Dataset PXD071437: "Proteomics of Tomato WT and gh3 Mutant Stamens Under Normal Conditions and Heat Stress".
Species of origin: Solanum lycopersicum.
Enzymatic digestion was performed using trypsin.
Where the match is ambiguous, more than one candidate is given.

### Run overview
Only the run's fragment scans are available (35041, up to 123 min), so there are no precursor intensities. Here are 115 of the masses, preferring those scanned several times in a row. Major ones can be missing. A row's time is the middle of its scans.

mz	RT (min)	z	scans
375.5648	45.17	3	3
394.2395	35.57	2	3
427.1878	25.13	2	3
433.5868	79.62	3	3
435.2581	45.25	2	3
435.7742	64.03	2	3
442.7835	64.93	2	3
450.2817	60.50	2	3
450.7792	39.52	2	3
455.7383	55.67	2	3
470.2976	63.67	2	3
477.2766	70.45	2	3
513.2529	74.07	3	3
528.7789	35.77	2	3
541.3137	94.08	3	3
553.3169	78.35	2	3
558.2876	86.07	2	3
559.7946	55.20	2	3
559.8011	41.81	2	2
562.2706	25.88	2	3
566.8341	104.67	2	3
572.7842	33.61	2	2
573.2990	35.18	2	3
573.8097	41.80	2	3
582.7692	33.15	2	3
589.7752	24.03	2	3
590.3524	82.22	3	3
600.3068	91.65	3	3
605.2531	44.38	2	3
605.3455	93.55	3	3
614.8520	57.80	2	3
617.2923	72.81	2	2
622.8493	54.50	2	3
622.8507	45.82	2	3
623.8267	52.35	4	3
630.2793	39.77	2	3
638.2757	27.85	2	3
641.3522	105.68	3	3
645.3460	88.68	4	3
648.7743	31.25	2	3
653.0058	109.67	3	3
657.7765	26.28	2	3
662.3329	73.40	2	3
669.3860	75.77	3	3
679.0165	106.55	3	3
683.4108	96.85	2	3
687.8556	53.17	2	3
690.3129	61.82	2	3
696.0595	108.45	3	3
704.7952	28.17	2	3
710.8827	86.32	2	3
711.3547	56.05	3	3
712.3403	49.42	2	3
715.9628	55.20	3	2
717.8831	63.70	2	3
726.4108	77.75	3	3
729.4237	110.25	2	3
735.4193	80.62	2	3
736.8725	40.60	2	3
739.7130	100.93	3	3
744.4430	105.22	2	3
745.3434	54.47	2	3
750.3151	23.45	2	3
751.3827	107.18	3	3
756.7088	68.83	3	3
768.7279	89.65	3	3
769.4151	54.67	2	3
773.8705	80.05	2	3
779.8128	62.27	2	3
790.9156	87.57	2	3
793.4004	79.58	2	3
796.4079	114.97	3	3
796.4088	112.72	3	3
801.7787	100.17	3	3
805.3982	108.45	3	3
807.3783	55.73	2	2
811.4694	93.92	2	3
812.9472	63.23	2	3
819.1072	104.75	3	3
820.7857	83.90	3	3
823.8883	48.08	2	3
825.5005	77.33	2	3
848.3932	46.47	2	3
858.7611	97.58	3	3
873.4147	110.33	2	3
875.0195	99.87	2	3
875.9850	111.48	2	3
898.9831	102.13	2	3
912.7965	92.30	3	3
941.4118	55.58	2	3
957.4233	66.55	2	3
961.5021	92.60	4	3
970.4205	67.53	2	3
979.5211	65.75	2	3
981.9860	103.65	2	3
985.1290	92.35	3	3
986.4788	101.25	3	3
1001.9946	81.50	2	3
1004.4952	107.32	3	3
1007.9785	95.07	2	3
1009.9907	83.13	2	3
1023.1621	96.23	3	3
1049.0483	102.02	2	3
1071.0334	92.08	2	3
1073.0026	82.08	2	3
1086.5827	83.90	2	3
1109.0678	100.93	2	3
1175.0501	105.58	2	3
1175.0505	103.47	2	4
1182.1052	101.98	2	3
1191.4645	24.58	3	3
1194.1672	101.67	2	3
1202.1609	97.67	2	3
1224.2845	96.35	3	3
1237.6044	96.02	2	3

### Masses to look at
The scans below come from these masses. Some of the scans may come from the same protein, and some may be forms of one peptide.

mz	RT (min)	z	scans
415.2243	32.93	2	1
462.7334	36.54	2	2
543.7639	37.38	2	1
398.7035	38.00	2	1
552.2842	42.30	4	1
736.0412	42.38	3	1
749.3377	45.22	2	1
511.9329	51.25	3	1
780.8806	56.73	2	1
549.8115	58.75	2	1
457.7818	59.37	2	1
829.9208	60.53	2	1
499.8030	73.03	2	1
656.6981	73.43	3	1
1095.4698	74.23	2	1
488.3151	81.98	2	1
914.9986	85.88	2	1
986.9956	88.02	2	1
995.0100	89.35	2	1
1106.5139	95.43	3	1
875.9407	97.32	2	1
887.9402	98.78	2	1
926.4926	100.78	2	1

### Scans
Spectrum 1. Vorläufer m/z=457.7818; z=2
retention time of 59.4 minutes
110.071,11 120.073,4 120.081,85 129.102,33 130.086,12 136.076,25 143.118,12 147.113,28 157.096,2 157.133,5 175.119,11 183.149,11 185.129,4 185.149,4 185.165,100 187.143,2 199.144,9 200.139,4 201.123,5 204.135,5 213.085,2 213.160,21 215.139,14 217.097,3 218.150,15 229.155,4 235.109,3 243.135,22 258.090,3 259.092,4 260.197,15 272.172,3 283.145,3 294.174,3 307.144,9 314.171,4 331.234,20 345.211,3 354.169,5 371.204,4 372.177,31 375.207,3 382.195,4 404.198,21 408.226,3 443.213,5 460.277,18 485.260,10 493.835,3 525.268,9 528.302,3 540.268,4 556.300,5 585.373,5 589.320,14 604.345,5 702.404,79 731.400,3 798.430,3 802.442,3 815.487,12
Potential peptides:
#1 VILEELAK | high, 99%
Peak assignments: y1-H2O 129.102, y1-NH3 130.086, y1 147.113, LA-CO internal 157.133, LA internal 185.129, a2 185.165, y2-H2O 200.139, y2-NH3 201.123, b2 213.160, LE-CO internal 215.139, y2 218.150, LE internal 243.135, EE internal 259.092, ELA internal 314.171, y3 331.234, LEE-H2O internal 354.169, LEE internal 372.177, EELA internal 443.213, y4 460.277, ILEE internal 485.260, y5 589.320, y6 702.404, y7 815.487

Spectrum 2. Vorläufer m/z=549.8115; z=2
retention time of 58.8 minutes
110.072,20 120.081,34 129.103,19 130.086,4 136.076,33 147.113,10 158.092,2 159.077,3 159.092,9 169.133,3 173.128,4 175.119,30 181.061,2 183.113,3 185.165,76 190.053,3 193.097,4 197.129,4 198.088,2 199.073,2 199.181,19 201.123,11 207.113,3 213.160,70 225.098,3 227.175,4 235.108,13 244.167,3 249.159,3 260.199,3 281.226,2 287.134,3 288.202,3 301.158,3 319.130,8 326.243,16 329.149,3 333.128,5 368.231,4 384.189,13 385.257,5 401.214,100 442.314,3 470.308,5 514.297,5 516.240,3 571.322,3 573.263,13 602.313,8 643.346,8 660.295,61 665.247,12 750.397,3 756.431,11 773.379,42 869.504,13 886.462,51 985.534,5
Potential peptides:
#1 LVLLSGDPER | high, 99%
Peak assignments: y1-NH3 158.092, LS-CO internal 173.128, y1 175.119, LS-H2O internal 183.113, a2 185.165, LL-CO internal 199.181, LS internal 201.123, b2 213.160, LL internal 227.175, y5++ 287.134, b3 326.243, y3-NH3 384.189, y3 401.214, y4 516.240, y5 573.263, y6 660.295, y7 773.379, y8 886.462, y9 985.534

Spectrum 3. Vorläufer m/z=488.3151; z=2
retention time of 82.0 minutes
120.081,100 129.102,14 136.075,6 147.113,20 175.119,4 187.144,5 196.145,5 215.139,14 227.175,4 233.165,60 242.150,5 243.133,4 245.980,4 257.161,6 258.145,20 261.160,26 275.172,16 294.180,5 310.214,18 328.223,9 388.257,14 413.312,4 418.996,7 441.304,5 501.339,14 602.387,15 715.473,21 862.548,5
Potential peptides:
#1 IFLTLLQK | high, 99%
Peak assignments: imm. F 120.081, y1-H2O 129.102, y1 147.113, LT-CO internal 187.144, LT internal 215.139, LL internal 227.175, a2 233.165, LQ internal 242.150, y2-H2O 257.161, y2-NH3 258.145, b2 261.160, y2 275.172, LTL-H2O internal 310.214, LTL internal 328.223, y3 388.257, y4 501.339, y5 602.387, y6 715.473, y7 862.548

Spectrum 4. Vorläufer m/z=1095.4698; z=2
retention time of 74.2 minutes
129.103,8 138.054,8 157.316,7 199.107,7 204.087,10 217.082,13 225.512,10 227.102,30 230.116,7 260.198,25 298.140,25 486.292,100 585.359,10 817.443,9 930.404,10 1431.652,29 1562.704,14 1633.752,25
Potential peptides:
#1 SEN(+0.98)PEAMEEDVEDEVPEIK | low, 55%
#2 SENPEAMEEDVEDEVPEIK at M+1 | very low, 5%
Peak assignments for the first candidate: y1-H2O 129.103, PE-CO internal 199.107, b2 217.082, PE internal 227.102, y2 260.198, PEA internal 298.140, y4 486.292, y5 585.359

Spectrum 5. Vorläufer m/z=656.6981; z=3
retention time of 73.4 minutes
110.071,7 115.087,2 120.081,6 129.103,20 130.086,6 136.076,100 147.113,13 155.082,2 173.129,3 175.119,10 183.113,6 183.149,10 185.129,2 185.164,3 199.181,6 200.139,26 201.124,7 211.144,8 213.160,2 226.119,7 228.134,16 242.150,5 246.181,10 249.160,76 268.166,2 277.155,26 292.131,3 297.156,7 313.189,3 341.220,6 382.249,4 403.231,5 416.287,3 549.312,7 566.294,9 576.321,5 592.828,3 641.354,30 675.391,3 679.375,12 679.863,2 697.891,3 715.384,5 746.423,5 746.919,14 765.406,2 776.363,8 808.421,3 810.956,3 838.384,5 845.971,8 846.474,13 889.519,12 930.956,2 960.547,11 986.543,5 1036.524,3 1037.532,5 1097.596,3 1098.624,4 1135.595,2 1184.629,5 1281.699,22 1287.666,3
Potential peptides:
#1 YLAGAPLPSHATIVC(+57.02)GLVK at M+1 | high, 99%
Peak assignments: imm. H 110.071, y1-H2O 129.103, y1-NH3 130.086, imm. Y 136.076, y1 147.113, PL-CO internal 183.149, LA internal 185.129, IV-CO internal 185.164, PL internal 211.144, IV internal 213.160, GAP internal 226.119, LAG internal 242.150, y2 246.181, a2 249.160, b2 277.155, AGAP internal 297.156, LAGA internal 313.189, y4 416.287, y10++ 549.312, y5 576.321, y11++ 592.828, y12++ 641.354, y6 675.391, y13++ 697.891, y14++ 746.423, y14++ isotope 746.919, y17++ 845.971, y17++ isotope 846.474, y8 889.519, y9 960.547, y12 1281.699

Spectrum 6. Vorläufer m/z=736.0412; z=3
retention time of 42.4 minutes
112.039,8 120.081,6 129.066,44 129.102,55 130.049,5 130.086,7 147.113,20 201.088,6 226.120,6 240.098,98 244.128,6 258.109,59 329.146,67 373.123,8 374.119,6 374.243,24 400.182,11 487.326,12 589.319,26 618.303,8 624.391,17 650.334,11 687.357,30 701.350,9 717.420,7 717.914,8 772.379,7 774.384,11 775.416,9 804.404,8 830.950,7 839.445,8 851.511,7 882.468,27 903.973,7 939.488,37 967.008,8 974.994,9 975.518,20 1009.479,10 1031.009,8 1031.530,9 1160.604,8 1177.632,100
Potential peptides:
#1 (+42.01)-SQAAEEDKKPGGDQVHINLK | high, 99%
Peak assignments: y1-H2O 129.102, b1 130.049, y1-NH3 130.086, y1 147.113, AE internal 201.088, b2-H2O 240.098, DK internal 244.128, b2 258.109, b3 329.146, EED internal 374.119, y3 374.243, b4 400.182, y4 487.326, y11++ 589.319, y5 624.391, y13++ 717.420, y15++ 839.445, y7 851.511, y16++ 903.973, y17++ 939.488, y11-NH3 1160.604, y11 1177.632

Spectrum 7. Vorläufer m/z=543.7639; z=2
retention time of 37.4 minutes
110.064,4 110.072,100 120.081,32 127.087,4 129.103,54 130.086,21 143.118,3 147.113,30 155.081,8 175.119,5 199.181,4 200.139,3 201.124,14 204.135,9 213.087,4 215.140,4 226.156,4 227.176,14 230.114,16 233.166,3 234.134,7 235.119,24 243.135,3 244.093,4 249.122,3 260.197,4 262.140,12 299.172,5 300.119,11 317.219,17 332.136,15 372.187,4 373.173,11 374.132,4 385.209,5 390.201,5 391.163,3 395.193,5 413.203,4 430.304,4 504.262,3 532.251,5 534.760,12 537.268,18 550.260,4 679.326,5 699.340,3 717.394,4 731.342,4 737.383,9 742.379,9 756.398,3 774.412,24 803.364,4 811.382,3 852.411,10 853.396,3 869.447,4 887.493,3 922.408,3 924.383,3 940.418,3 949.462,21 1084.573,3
Potential peptides:
#1 HPDSIFQDK | high, 99%
Peak assignments: imm. H 110.072, imm. F 120.081, y1-H2O 129.103, y1-NH3 130.086, y1 147.113, SI internal 201.124, PD internal 213.087, b2 235.119, QD internal 244.093, y2 262.140, PDS internal 300.119, b3-H2O 332.136, y3-H2O 372.187, y3-NH3 373.173, y3 390.201, FQD internal 391.163, b7++ 413.203, b5-H2O 532.251, precursor-H2O++ 534.760, y4 537.268, b5 550.260, b6-H2O 679.326, y6 737.383, y7 852.411, b8-H2O 922.408, b8 940.418, y8 949.462
Likely interfering peptide: KALENADLGGDRLEK/3 at m/z 543.63, with b2 200.139, y6 717.394, b7 742.379, y7 774.412, y8 887.493

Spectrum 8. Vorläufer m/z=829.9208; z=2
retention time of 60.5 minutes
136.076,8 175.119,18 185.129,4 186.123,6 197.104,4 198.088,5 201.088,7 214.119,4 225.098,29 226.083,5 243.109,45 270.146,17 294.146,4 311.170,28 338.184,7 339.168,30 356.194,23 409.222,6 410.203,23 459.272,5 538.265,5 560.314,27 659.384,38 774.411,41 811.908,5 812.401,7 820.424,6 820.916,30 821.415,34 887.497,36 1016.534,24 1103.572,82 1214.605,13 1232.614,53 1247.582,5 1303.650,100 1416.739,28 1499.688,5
Potential peptides:
#1 QNIAESEIDVTGNIR | high, 99%
Peak assignments: y1 175.119, IA internal 185.129, AE internal 201.088, b2-H2O 225.098, b2-NH3 226.083, b2 243.109, b3-H2O 338.184, b3-NH3 339.168, b3 356.194, b4-H2O 409.222, b4-NH3 410.203, y4 459.272, b5-H2O 538.265, y5 560.314, y6 659.384, y7 774.411, precursor-H2O++ 820.916, precursor-NH3++ 821.415, y8 887.497, y9 1016.534, y10 1103.572, y11-H2O 1214.605, y11 1232.614, y12 1303.650, y13 1416.739

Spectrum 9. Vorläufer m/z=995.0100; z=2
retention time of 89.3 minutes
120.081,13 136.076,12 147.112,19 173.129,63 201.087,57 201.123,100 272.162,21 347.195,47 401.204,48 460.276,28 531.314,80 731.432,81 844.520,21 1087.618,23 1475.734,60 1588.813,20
Potential peptides:
#1 TVAELGC(+57.02)GNGWISIAIAEK | high, 99%
Peak assignments: y1 147.112, a2 173.129, AE internal 201.087, b2 201.123, b3 272.162, y3 347.195, b4 401.204, y4 460.276, y5 531.314, y7 731.432, y8 844.520, y10 1087.618, y14 1475.734, y15 1588.813

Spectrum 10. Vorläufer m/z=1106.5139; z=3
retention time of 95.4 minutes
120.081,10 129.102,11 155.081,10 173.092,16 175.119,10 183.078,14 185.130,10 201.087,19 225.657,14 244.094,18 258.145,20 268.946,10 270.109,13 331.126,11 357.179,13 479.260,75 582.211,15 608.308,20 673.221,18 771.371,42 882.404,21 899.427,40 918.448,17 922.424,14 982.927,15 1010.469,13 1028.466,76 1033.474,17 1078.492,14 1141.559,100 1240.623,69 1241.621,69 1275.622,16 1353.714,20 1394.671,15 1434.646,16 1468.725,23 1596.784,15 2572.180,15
Potential peptides:
#1 EASDQC(+57.02)LQTYHFQIQDIVLEQYEGFQK | fairly high, 90%
Peak assignments: imm. F 120.081, y1-H2O 129.102, a2 173.092, b2-H2O 183.078, b2 201.087, DQ internal 244.094, y2-NH3 258.145, b3-H2O 270.109, SDQ internal 331.126, IQD internal 357.179, y4 479.260, y5 608.308, b6-H2O 673.221, y6 771.371, y7-NH3 882.404, y7 899.427, b16++ 982.927, y8-H2O 1010.469, y8 1028.466, y9 1141.559, y10 1240.623, y10 isotope 1241.621, y11 1353.714, y12 1468.725, y13 1596.784

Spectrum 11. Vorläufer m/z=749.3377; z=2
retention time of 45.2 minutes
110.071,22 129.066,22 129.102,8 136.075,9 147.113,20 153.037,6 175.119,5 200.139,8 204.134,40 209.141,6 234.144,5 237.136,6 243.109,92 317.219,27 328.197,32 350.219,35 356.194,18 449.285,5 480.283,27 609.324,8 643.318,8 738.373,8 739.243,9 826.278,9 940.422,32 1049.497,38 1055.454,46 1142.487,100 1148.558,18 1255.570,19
Potential peptides:
#1 AGNLSDSDEEYLGK | high, 99%
Peak assignments: b2 129.066, y1-H2O 129.102, imm. Y 136.075, y1 147.113, y2 204.134, b3 243.109, y3 317.219, a4 328.197, b4 356.194, y4 480.283, y5 609.324, y6 738.373, y8 940.422, y9 1055.454, y10 1142.487, y11 1255.570

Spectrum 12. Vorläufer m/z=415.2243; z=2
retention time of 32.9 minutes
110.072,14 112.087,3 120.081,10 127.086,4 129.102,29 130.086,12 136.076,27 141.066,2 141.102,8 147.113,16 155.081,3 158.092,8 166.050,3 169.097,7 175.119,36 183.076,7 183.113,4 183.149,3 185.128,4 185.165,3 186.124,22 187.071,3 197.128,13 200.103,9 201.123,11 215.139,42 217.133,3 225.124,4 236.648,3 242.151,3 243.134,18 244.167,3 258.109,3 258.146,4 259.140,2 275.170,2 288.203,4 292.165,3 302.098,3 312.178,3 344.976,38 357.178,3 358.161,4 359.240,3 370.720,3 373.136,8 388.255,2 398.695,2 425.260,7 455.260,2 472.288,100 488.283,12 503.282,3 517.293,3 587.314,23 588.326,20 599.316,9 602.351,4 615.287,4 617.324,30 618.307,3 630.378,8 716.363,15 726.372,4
Potential peptides:
#1 LEDPVTR | very low, 35%
Peak assignments: imm. R-NH3 112.087, y1-NH3 158.092, y1 175.119, a2 215.139, b2-H2O 225.124, y4++ 236.648, b2 243.134, y2-NH3 259.140, b3 358.161, y4-NH3 455.260, y4 472.288, y5 587.314, y6 716.363

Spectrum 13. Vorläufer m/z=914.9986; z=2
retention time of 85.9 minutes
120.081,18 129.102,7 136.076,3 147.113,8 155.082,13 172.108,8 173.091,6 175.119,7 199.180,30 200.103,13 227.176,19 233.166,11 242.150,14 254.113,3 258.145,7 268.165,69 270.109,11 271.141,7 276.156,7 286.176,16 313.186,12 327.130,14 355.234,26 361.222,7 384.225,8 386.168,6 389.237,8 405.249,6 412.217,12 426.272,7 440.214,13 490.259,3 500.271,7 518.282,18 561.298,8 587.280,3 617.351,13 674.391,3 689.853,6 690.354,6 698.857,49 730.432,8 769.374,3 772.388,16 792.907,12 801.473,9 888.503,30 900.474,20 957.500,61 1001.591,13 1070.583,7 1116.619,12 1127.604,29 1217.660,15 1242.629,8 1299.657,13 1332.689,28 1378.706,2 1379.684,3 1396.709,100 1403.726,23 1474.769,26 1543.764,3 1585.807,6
Potential peptides:
#1 ILQAADTDISALVEIEK | high, 99%
Peak assignments: y1-H2O 129.102, y1 147.113, a2 199.180, b2 227.176, y2-H2O 258.145, QAA internal 271.141, y2 276.156, LQA internal 313.186, b3 355.234, LQAA internal 384.225, QAAD internal 386.168, y3 389.237, b4 426.272, y4-H2O 500.271, y4 518.282, y5 617.351, y6 730.432, y15-H2O++ 792.907, y7 801.473, y8 888.503, y9 1001.591, y10 1116.619, y11 1217.660, y12 1332.689, y13 1403.726, y14 1474.769, y15-NH3 1585.807
Likely interfering peptide: ATLFPGDGIGPEIAESVR/2 at m/z 914.98, with b2 173.091, y1 175.119, b3 286.176, y3 361.222, y4 490.259, y5 561.298, y8 900.474, y9 957.500, y10 1070.583, y11 1127.604, y12 1242.629, y13 1299.657, y14 1396.709

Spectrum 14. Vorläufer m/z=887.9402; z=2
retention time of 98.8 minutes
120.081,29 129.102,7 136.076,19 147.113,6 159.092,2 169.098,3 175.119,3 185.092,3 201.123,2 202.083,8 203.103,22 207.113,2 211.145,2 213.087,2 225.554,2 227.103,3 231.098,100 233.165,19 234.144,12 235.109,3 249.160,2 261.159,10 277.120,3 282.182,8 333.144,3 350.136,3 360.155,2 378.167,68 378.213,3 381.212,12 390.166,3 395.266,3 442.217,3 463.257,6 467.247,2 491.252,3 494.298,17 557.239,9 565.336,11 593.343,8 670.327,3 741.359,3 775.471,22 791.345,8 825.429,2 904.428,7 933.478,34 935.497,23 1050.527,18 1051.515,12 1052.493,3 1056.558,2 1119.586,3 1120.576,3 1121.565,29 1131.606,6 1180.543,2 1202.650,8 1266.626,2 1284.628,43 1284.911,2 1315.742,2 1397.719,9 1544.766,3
Potential peptides:
#1 TEFIYADC(+57.02)PLALFSK | high, 99%
Peak assignments: imm. F 120.081, y1-H2O 129.102, imm. Y 136.076, y1 147.113, a2 203.103, YA-CO internal 207.113, PL internal 211.145, b2-H2O 213.087, b2 231.098, FI-CO internal 233.165, y2 234.144, YA internal 235.109, FI internal 261.159, EF internal 277.120, PLA internal 282.182, YAD internal 350.136, b3-H2O 360.155, b3 378.167, y3 381.212, PLAL internal 395.266, a4 463.257, b4 491.252, y4 494.298, y5 565.336, y7 775.471, y8 935.497, y9 1050.527, y10 1121.565, y11-H2O 1266.626, y11 1284.628, y12 1397.719, y13 1544.766

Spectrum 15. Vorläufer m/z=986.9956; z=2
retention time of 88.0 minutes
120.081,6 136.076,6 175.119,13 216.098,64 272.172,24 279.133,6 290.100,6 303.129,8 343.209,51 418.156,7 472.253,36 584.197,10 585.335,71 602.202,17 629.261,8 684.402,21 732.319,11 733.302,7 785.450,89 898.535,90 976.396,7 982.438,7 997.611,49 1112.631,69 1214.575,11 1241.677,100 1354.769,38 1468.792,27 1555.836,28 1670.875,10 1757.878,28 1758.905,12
Potential peptides:
#1 SQSDSNLEDVITVIEAPR | high, 99%
Peak assignments: y1 175.119, b2 216.098, y2 272.172, SDS internal 290.100, b3 303.129, y3 343.209, b4 418.156, y4 472.253, y5 585.335, b6-NH3 602.202, y6 684.402, b7 732.319, y7 785.450, y8 898.535, b9 976.396, y9 997.611, y10 1112.631, y11 1241.677, y12 1354.769, y13 1468.792, y14 1555.836, y15 1670.875, y16 1757.878

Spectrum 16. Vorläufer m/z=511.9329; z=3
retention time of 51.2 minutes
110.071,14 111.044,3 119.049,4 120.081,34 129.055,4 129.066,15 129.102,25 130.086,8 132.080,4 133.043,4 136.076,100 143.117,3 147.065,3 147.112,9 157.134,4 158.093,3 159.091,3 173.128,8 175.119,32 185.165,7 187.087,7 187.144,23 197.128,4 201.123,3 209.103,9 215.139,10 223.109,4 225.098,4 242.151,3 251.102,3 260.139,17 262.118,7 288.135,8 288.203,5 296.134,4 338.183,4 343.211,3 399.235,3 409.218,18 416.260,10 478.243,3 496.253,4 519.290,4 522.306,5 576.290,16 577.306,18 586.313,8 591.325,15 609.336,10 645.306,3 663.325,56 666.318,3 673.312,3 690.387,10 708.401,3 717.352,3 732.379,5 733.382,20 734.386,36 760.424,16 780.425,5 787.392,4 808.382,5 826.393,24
Potential peptides:
#1 ISHALSVYSC(+57.02)QLR | high, 99%
Peak assignments: imm. H 110.071, imm. C(cam) 133.043, imm. Y 136.076, y1-NH3 158.093, a2 173.128, y1 175.119, b2 201.123, HA internal 209.103, YS-CO internal 223.109, SH internal 225.098, QL internal 242.151, YS internal 251.102, y2 288.203, SHA internal 296.134, b3 338.183, y3-NH3 399.235, b4 409.218, y3 416.260, b5 522.306, y4 576.290, b6-H2O 591.325, b6 609.336, y5-H2O 645.306, y5 663.325, b7-H2O 690.387, b7 708.401, y6-H2O 808.382, y6 826.393

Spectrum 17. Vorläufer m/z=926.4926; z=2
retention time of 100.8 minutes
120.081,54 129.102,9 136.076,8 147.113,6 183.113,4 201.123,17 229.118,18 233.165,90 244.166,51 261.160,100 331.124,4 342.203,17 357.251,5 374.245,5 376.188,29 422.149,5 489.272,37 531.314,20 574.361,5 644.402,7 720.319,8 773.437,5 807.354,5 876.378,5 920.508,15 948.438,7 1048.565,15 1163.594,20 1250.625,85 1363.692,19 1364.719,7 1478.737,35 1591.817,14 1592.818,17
Potential peptides:
#1 LFLDISDQFELSSLPK | high, 99%
Peak assignments: imm. F 120.081, y1-H2O 129.102, y1 147.113, IS-H2O internal 183.113, IS internal 201.123, LD internal 229.118, a2 233.165, y2 244.166, b2 261.160, SDQ internal 331.124, LDI internal 342.203, y3 357.251, b3 374.245, FLD internal 376.188, b4 489.272, y5 531.314, y6 644.402, y7 773.437, y8 920.508, y9 1048.565, y10 1163.594, y11 1250.625, y13 1478.737, y14 1591.817, y14 isotope 1592.818

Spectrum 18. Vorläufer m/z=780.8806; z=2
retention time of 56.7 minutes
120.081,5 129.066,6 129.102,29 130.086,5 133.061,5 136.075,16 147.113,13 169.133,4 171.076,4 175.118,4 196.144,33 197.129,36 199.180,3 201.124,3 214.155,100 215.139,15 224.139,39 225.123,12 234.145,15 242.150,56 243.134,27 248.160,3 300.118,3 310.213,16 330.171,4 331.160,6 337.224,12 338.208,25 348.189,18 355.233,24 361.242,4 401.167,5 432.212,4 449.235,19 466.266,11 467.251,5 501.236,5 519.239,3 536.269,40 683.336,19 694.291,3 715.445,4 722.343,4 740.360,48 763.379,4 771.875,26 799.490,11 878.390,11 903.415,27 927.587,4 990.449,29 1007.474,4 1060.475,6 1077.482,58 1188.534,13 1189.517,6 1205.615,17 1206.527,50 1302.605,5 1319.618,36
Potential peptides:
#1 QLIESSYGFSTNSK | high, 99%
Peak assignments: imm. F 120.081, y1-H2O 129.102, y1-NH3 130.086, imm. Y 136.075, y1 147.113, a2 214.155, IE-CO internal 215.139, b2-H2O 224.139, b2-NH3 225.123, y2 234.145, b2 242.150, IE internal 243.134, y3-NH3 331.160, b3-H2O 337.224, b3-NH3 338.208, y3 348.189, b3 355.233, y4-NH3 432.212, y4 449.235, b4-H2O 466.266, b4-NH3 467.251, y5-NH3 519.239, y5 536.269, y6 683.336, y7-H2O 722.343, y7 740.360, precursor-H2O++ 771.875, y8 903.415, y9 990.449, b9-H2O 1007.474, y10 1077.482, y11-H2O 1188.534, y11-NH3 1189.517, y11 1206.527, y12 1319.618

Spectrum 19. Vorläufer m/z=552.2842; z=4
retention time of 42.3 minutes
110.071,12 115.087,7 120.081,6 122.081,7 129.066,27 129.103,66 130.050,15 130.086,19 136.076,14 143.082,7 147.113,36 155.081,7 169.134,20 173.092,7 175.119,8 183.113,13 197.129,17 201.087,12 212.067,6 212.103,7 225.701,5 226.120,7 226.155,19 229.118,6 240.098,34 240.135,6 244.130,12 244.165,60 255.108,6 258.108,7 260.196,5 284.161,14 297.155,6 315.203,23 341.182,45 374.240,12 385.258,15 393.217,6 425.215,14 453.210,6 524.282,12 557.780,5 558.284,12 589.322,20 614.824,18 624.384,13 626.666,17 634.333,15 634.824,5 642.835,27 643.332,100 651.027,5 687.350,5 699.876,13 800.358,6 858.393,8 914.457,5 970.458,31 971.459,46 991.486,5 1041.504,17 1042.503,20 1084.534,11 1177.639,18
The same neutral mass as scan 6, at another charge and at about the same time. Recurring here: scan 6's b1, b2, y1, y3, y5, y11 and y11++.
Potential peptides:
#1 (+42.01)-SQAAEEDKKPGGDQVHINLK | fairly high, 90%
Peak assignments: imm. H 110.071, y1-H2O 129.103, b1 130.050, y1-NH3 130.086, y1 147.113, PGG internal 212.103, b2-H2O 240.098, y4++ 244.165, b2 258.108, y2 260.196, y3 374.240, y11+++ 393.217, y11++ 589.322, y5 624.384, y17+++ 626.666, b19+++ 687.350, y11 1177.639

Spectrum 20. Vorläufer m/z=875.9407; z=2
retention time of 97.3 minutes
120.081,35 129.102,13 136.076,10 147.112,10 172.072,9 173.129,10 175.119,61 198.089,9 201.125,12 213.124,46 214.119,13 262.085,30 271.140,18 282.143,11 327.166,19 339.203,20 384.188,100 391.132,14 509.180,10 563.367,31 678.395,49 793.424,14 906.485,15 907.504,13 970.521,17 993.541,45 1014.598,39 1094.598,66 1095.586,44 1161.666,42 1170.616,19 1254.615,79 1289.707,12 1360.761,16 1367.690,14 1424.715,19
Potential peptides:
#1 (+42.01)-AVNGLC(+57.02)TSIDDFLKR | high, 99%
Peak assignments: imm. F 120.081, NG internal 172.072, SI-CO internal 173.129, y1 175.119, SI internal 201.125, b2 213.124, VN internal 214.119, C(+57.02)T internal 262.085, VNG internal 271.140, b3 327.166, b4 384.188, y4 563.367, y5 678.395, y6 793.424, y8 993.541, y10 1254.615, y11 1367.690, y12 1424.715

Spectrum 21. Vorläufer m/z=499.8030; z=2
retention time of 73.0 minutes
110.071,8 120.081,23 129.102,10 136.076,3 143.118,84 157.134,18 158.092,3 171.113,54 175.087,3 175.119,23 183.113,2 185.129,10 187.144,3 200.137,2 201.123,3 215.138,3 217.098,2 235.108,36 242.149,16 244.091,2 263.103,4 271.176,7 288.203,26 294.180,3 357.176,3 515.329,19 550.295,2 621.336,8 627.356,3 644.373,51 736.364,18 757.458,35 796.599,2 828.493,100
Potential peptides:
#1 AVAIENLLR | high, 99%
Peak assignments: a2 143.118, AI-CO internal 157.134, y1-NH3 158.092, b2 171.113, y1 175.119, AI internal 185.129, b3 242.149, EN internal 244.091, y2-NH3 271.176, y2 288.203, IEN internal 357.176, y4 515.329, y5 644.373, y6 757.458, y7 828.493

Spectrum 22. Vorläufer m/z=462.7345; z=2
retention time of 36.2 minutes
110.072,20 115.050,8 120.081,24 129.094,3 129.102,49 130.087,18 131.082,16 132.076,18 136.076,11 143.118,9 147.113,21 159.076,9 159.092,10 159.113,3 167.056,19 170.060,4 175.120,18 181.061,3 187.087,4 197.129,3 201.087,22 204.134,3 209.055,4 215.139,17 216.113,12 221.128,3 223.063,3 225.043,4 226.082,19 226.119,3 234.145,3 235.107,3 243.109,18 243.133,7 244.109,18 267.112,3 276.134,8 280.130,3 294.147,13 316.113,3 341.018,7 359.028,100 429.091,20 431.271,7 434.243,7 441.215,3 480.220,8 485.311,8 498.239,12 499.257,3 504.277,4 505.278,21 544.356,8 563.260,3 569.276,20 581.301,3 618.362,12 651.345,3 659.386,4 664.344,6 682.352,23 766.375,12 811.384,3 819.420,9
Potential peptides:
#1 NQIAGFM(+15.99)K | high, 99%
Peak assignments: imm. F 120.081, y1-H2O 129.102, y1-NH3 130.087, y1 147.113, b2-NH3 226.082, b2 243.109, AGF internal 276.134, y2 294.147, y3 441.215, y4 498.239, y5-CH4SO 505.278, y5 569.276, y6-CH4SO 618.362, y6 682.352

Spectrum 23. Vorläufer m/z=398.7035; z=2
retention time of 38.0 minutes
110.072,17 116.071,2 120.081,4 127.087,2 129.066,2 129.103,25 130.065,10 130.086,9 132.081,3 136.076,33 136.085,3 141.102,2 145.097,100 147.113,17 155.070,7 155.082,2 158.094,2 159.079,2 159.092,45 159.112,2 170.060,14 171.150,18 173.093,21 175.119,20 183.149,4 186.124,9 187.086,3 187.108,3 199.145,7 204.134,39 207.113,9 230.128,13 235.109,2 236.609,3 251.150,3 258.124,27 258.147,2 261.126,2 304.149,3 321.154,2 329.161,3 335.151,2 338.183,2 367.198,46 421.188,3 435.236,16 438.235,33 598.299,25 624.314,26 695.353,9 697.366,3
Potential peptides:
#1 TAWAYGK | high, 99%
Peak assignments: y1-H2O 129.103, y1-NH3 130.086, imm. Y 136.076, a2 145.097, y1 147.113, b2-H2O 155.082, imm. W 159.092, b2 173.093, y2-H2O 186.124, y2-NH3 187.108, y2 204.134, AY-CO internal 207.113, AW-CO internal 230.128, AY internal 235.109, AW internal 258.124, y5-NH3++ 304.149, AWA internal 329.161, y3 367.198, WAY internal 421.188, y4 438.235, y5 624.314, y6 695.353

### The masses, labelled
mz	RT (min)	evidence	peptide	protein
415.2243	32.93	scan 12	LEDPVTR (only a guess)	methionine S-methyltransferase (A0A3Q7EPT7), if the peptide is right
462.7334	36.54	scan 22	NQIAGFM(+15.99)K	methionine S-methyltransferase (A0A3Q7EPT7)
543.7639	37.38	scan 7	HPDSIFQDK	methionine S-methyltransferase (A0A3Q7EPT7)
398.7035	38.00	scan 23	TAWAYGK	methionine S-methyltransferase (A0A3Q7EPT7)
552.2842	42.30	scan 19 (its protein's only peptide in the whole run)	(+42.01)-SQAAEEDKKPGGDQVHINLK	Small ubiquitin-related modifier (A0A3Q7I7L9) (rests on one peptide)
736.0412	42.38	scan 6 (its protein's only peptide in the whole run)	(+42.01)-SQAAEEDKKPGGDQVHINLK	Small ubiquitin-related modifier (A0A3Q7I7L9) (rests on one peptide)
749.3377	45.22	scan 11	AGNLSDSDEEYLGK	Steroid nuclear receptor, ligand-binding (A0A3Q7FBW7)
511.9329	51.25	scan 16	ISHALSVYSC(+57.02)QLR	methionine S-methyltransferase (A0A3Q7EPT7)
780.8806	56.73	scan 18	QLIESSYGFSTNSK	methionine S-methyltransferase (A0A3Q7EPT7)
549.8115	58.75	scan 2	LVLLSGDPER	Steroid nuclear receptor, ligand-binding (A0A3Q7FBW7)
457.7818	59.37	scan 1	VILEELAK	Steroid nuclear receptor, ligand-binding (A0A3Q7FBW7)
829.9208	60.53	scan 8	QNIAESEIDVTGNIR	methionine S-methyltransferase (A0A3Q7EPT7)
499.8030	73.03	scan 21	AVAIENLLR	methionine S-methyltransferase (A0A3Q7EPT7)
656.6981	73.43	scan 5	YLAGAPLPSHATIVC(+57.02)GLVK at M+1	methionine S-methyltransferase (A0A3Q7EPT7)
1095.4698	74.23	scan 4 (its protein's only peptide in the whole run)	SEN(+0.98)PEAMEEDVEDEVPEIK (uncertain)	Cell division cycle protein 48 homolog (A0A3Q7IMF7), if the peptide is right (rests on one peptide)
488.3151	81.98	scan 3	IFLTLLQK	methionine S-methyltransferase (A0A3Q7EPT7)
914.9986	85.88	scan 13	ILQAADTDISALVEIEK	methionine S-methyltransferase (A0A3Q7EPT7)
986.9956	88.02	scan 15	SQSDSNLEDVITVIEAPR	methionine S-methyltransferase (A0A3Q7EPT7)
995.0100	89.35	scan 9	TVAELGC(+57.02)GNGWISIAIAEK	methionine S-methyltransferase (A0A3Q7EPT7)
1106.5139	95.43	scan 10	EASDQC(+57.02)LQTYHFQIQDIVLEQYEGFQK	methionine S-methyltransferase (A0A3Q7EPT7)
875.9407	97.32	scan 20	(+42.01)-AVNGLC(+57.02)TSIDDFLKR	methionine S-methyltransferase (A0A3Q7EPT7)
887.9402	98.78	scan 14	TEFIYADC(+57.02)PLALFSK	methionine S-methyltransferase (A0A3Q7EPT7)
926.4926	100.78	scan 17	LFLDISDQFELSSLPK	methionine S-methyltransferase (A0A3Q7EPT7)

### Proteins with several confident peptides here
- Scans 1, 2 and 11: 3 peptides of Steroid nuclear receptor, ligand-binding (LOC101255644, A0A3Q7FBW7). These scans cover residues 455-478 and 527-534 of its 587 residues.
- Scans 3, 5, 7, 8, 9, 10, 13, 14, 15, 16, 17, 18, 20, 21, 22 and 23: 16 peptides of methionine S-methyltransferase (LOC101254039, A0A3Q7EPT7). These scans cover residues 2-16, 46-53, 59-85, 114-141, 308-324, 346-352, 357-369, 435-442, 461-469, 499-516, 562-577, 584-602 and 727-770 of its 1083 residues. Scan 12 may belong here too.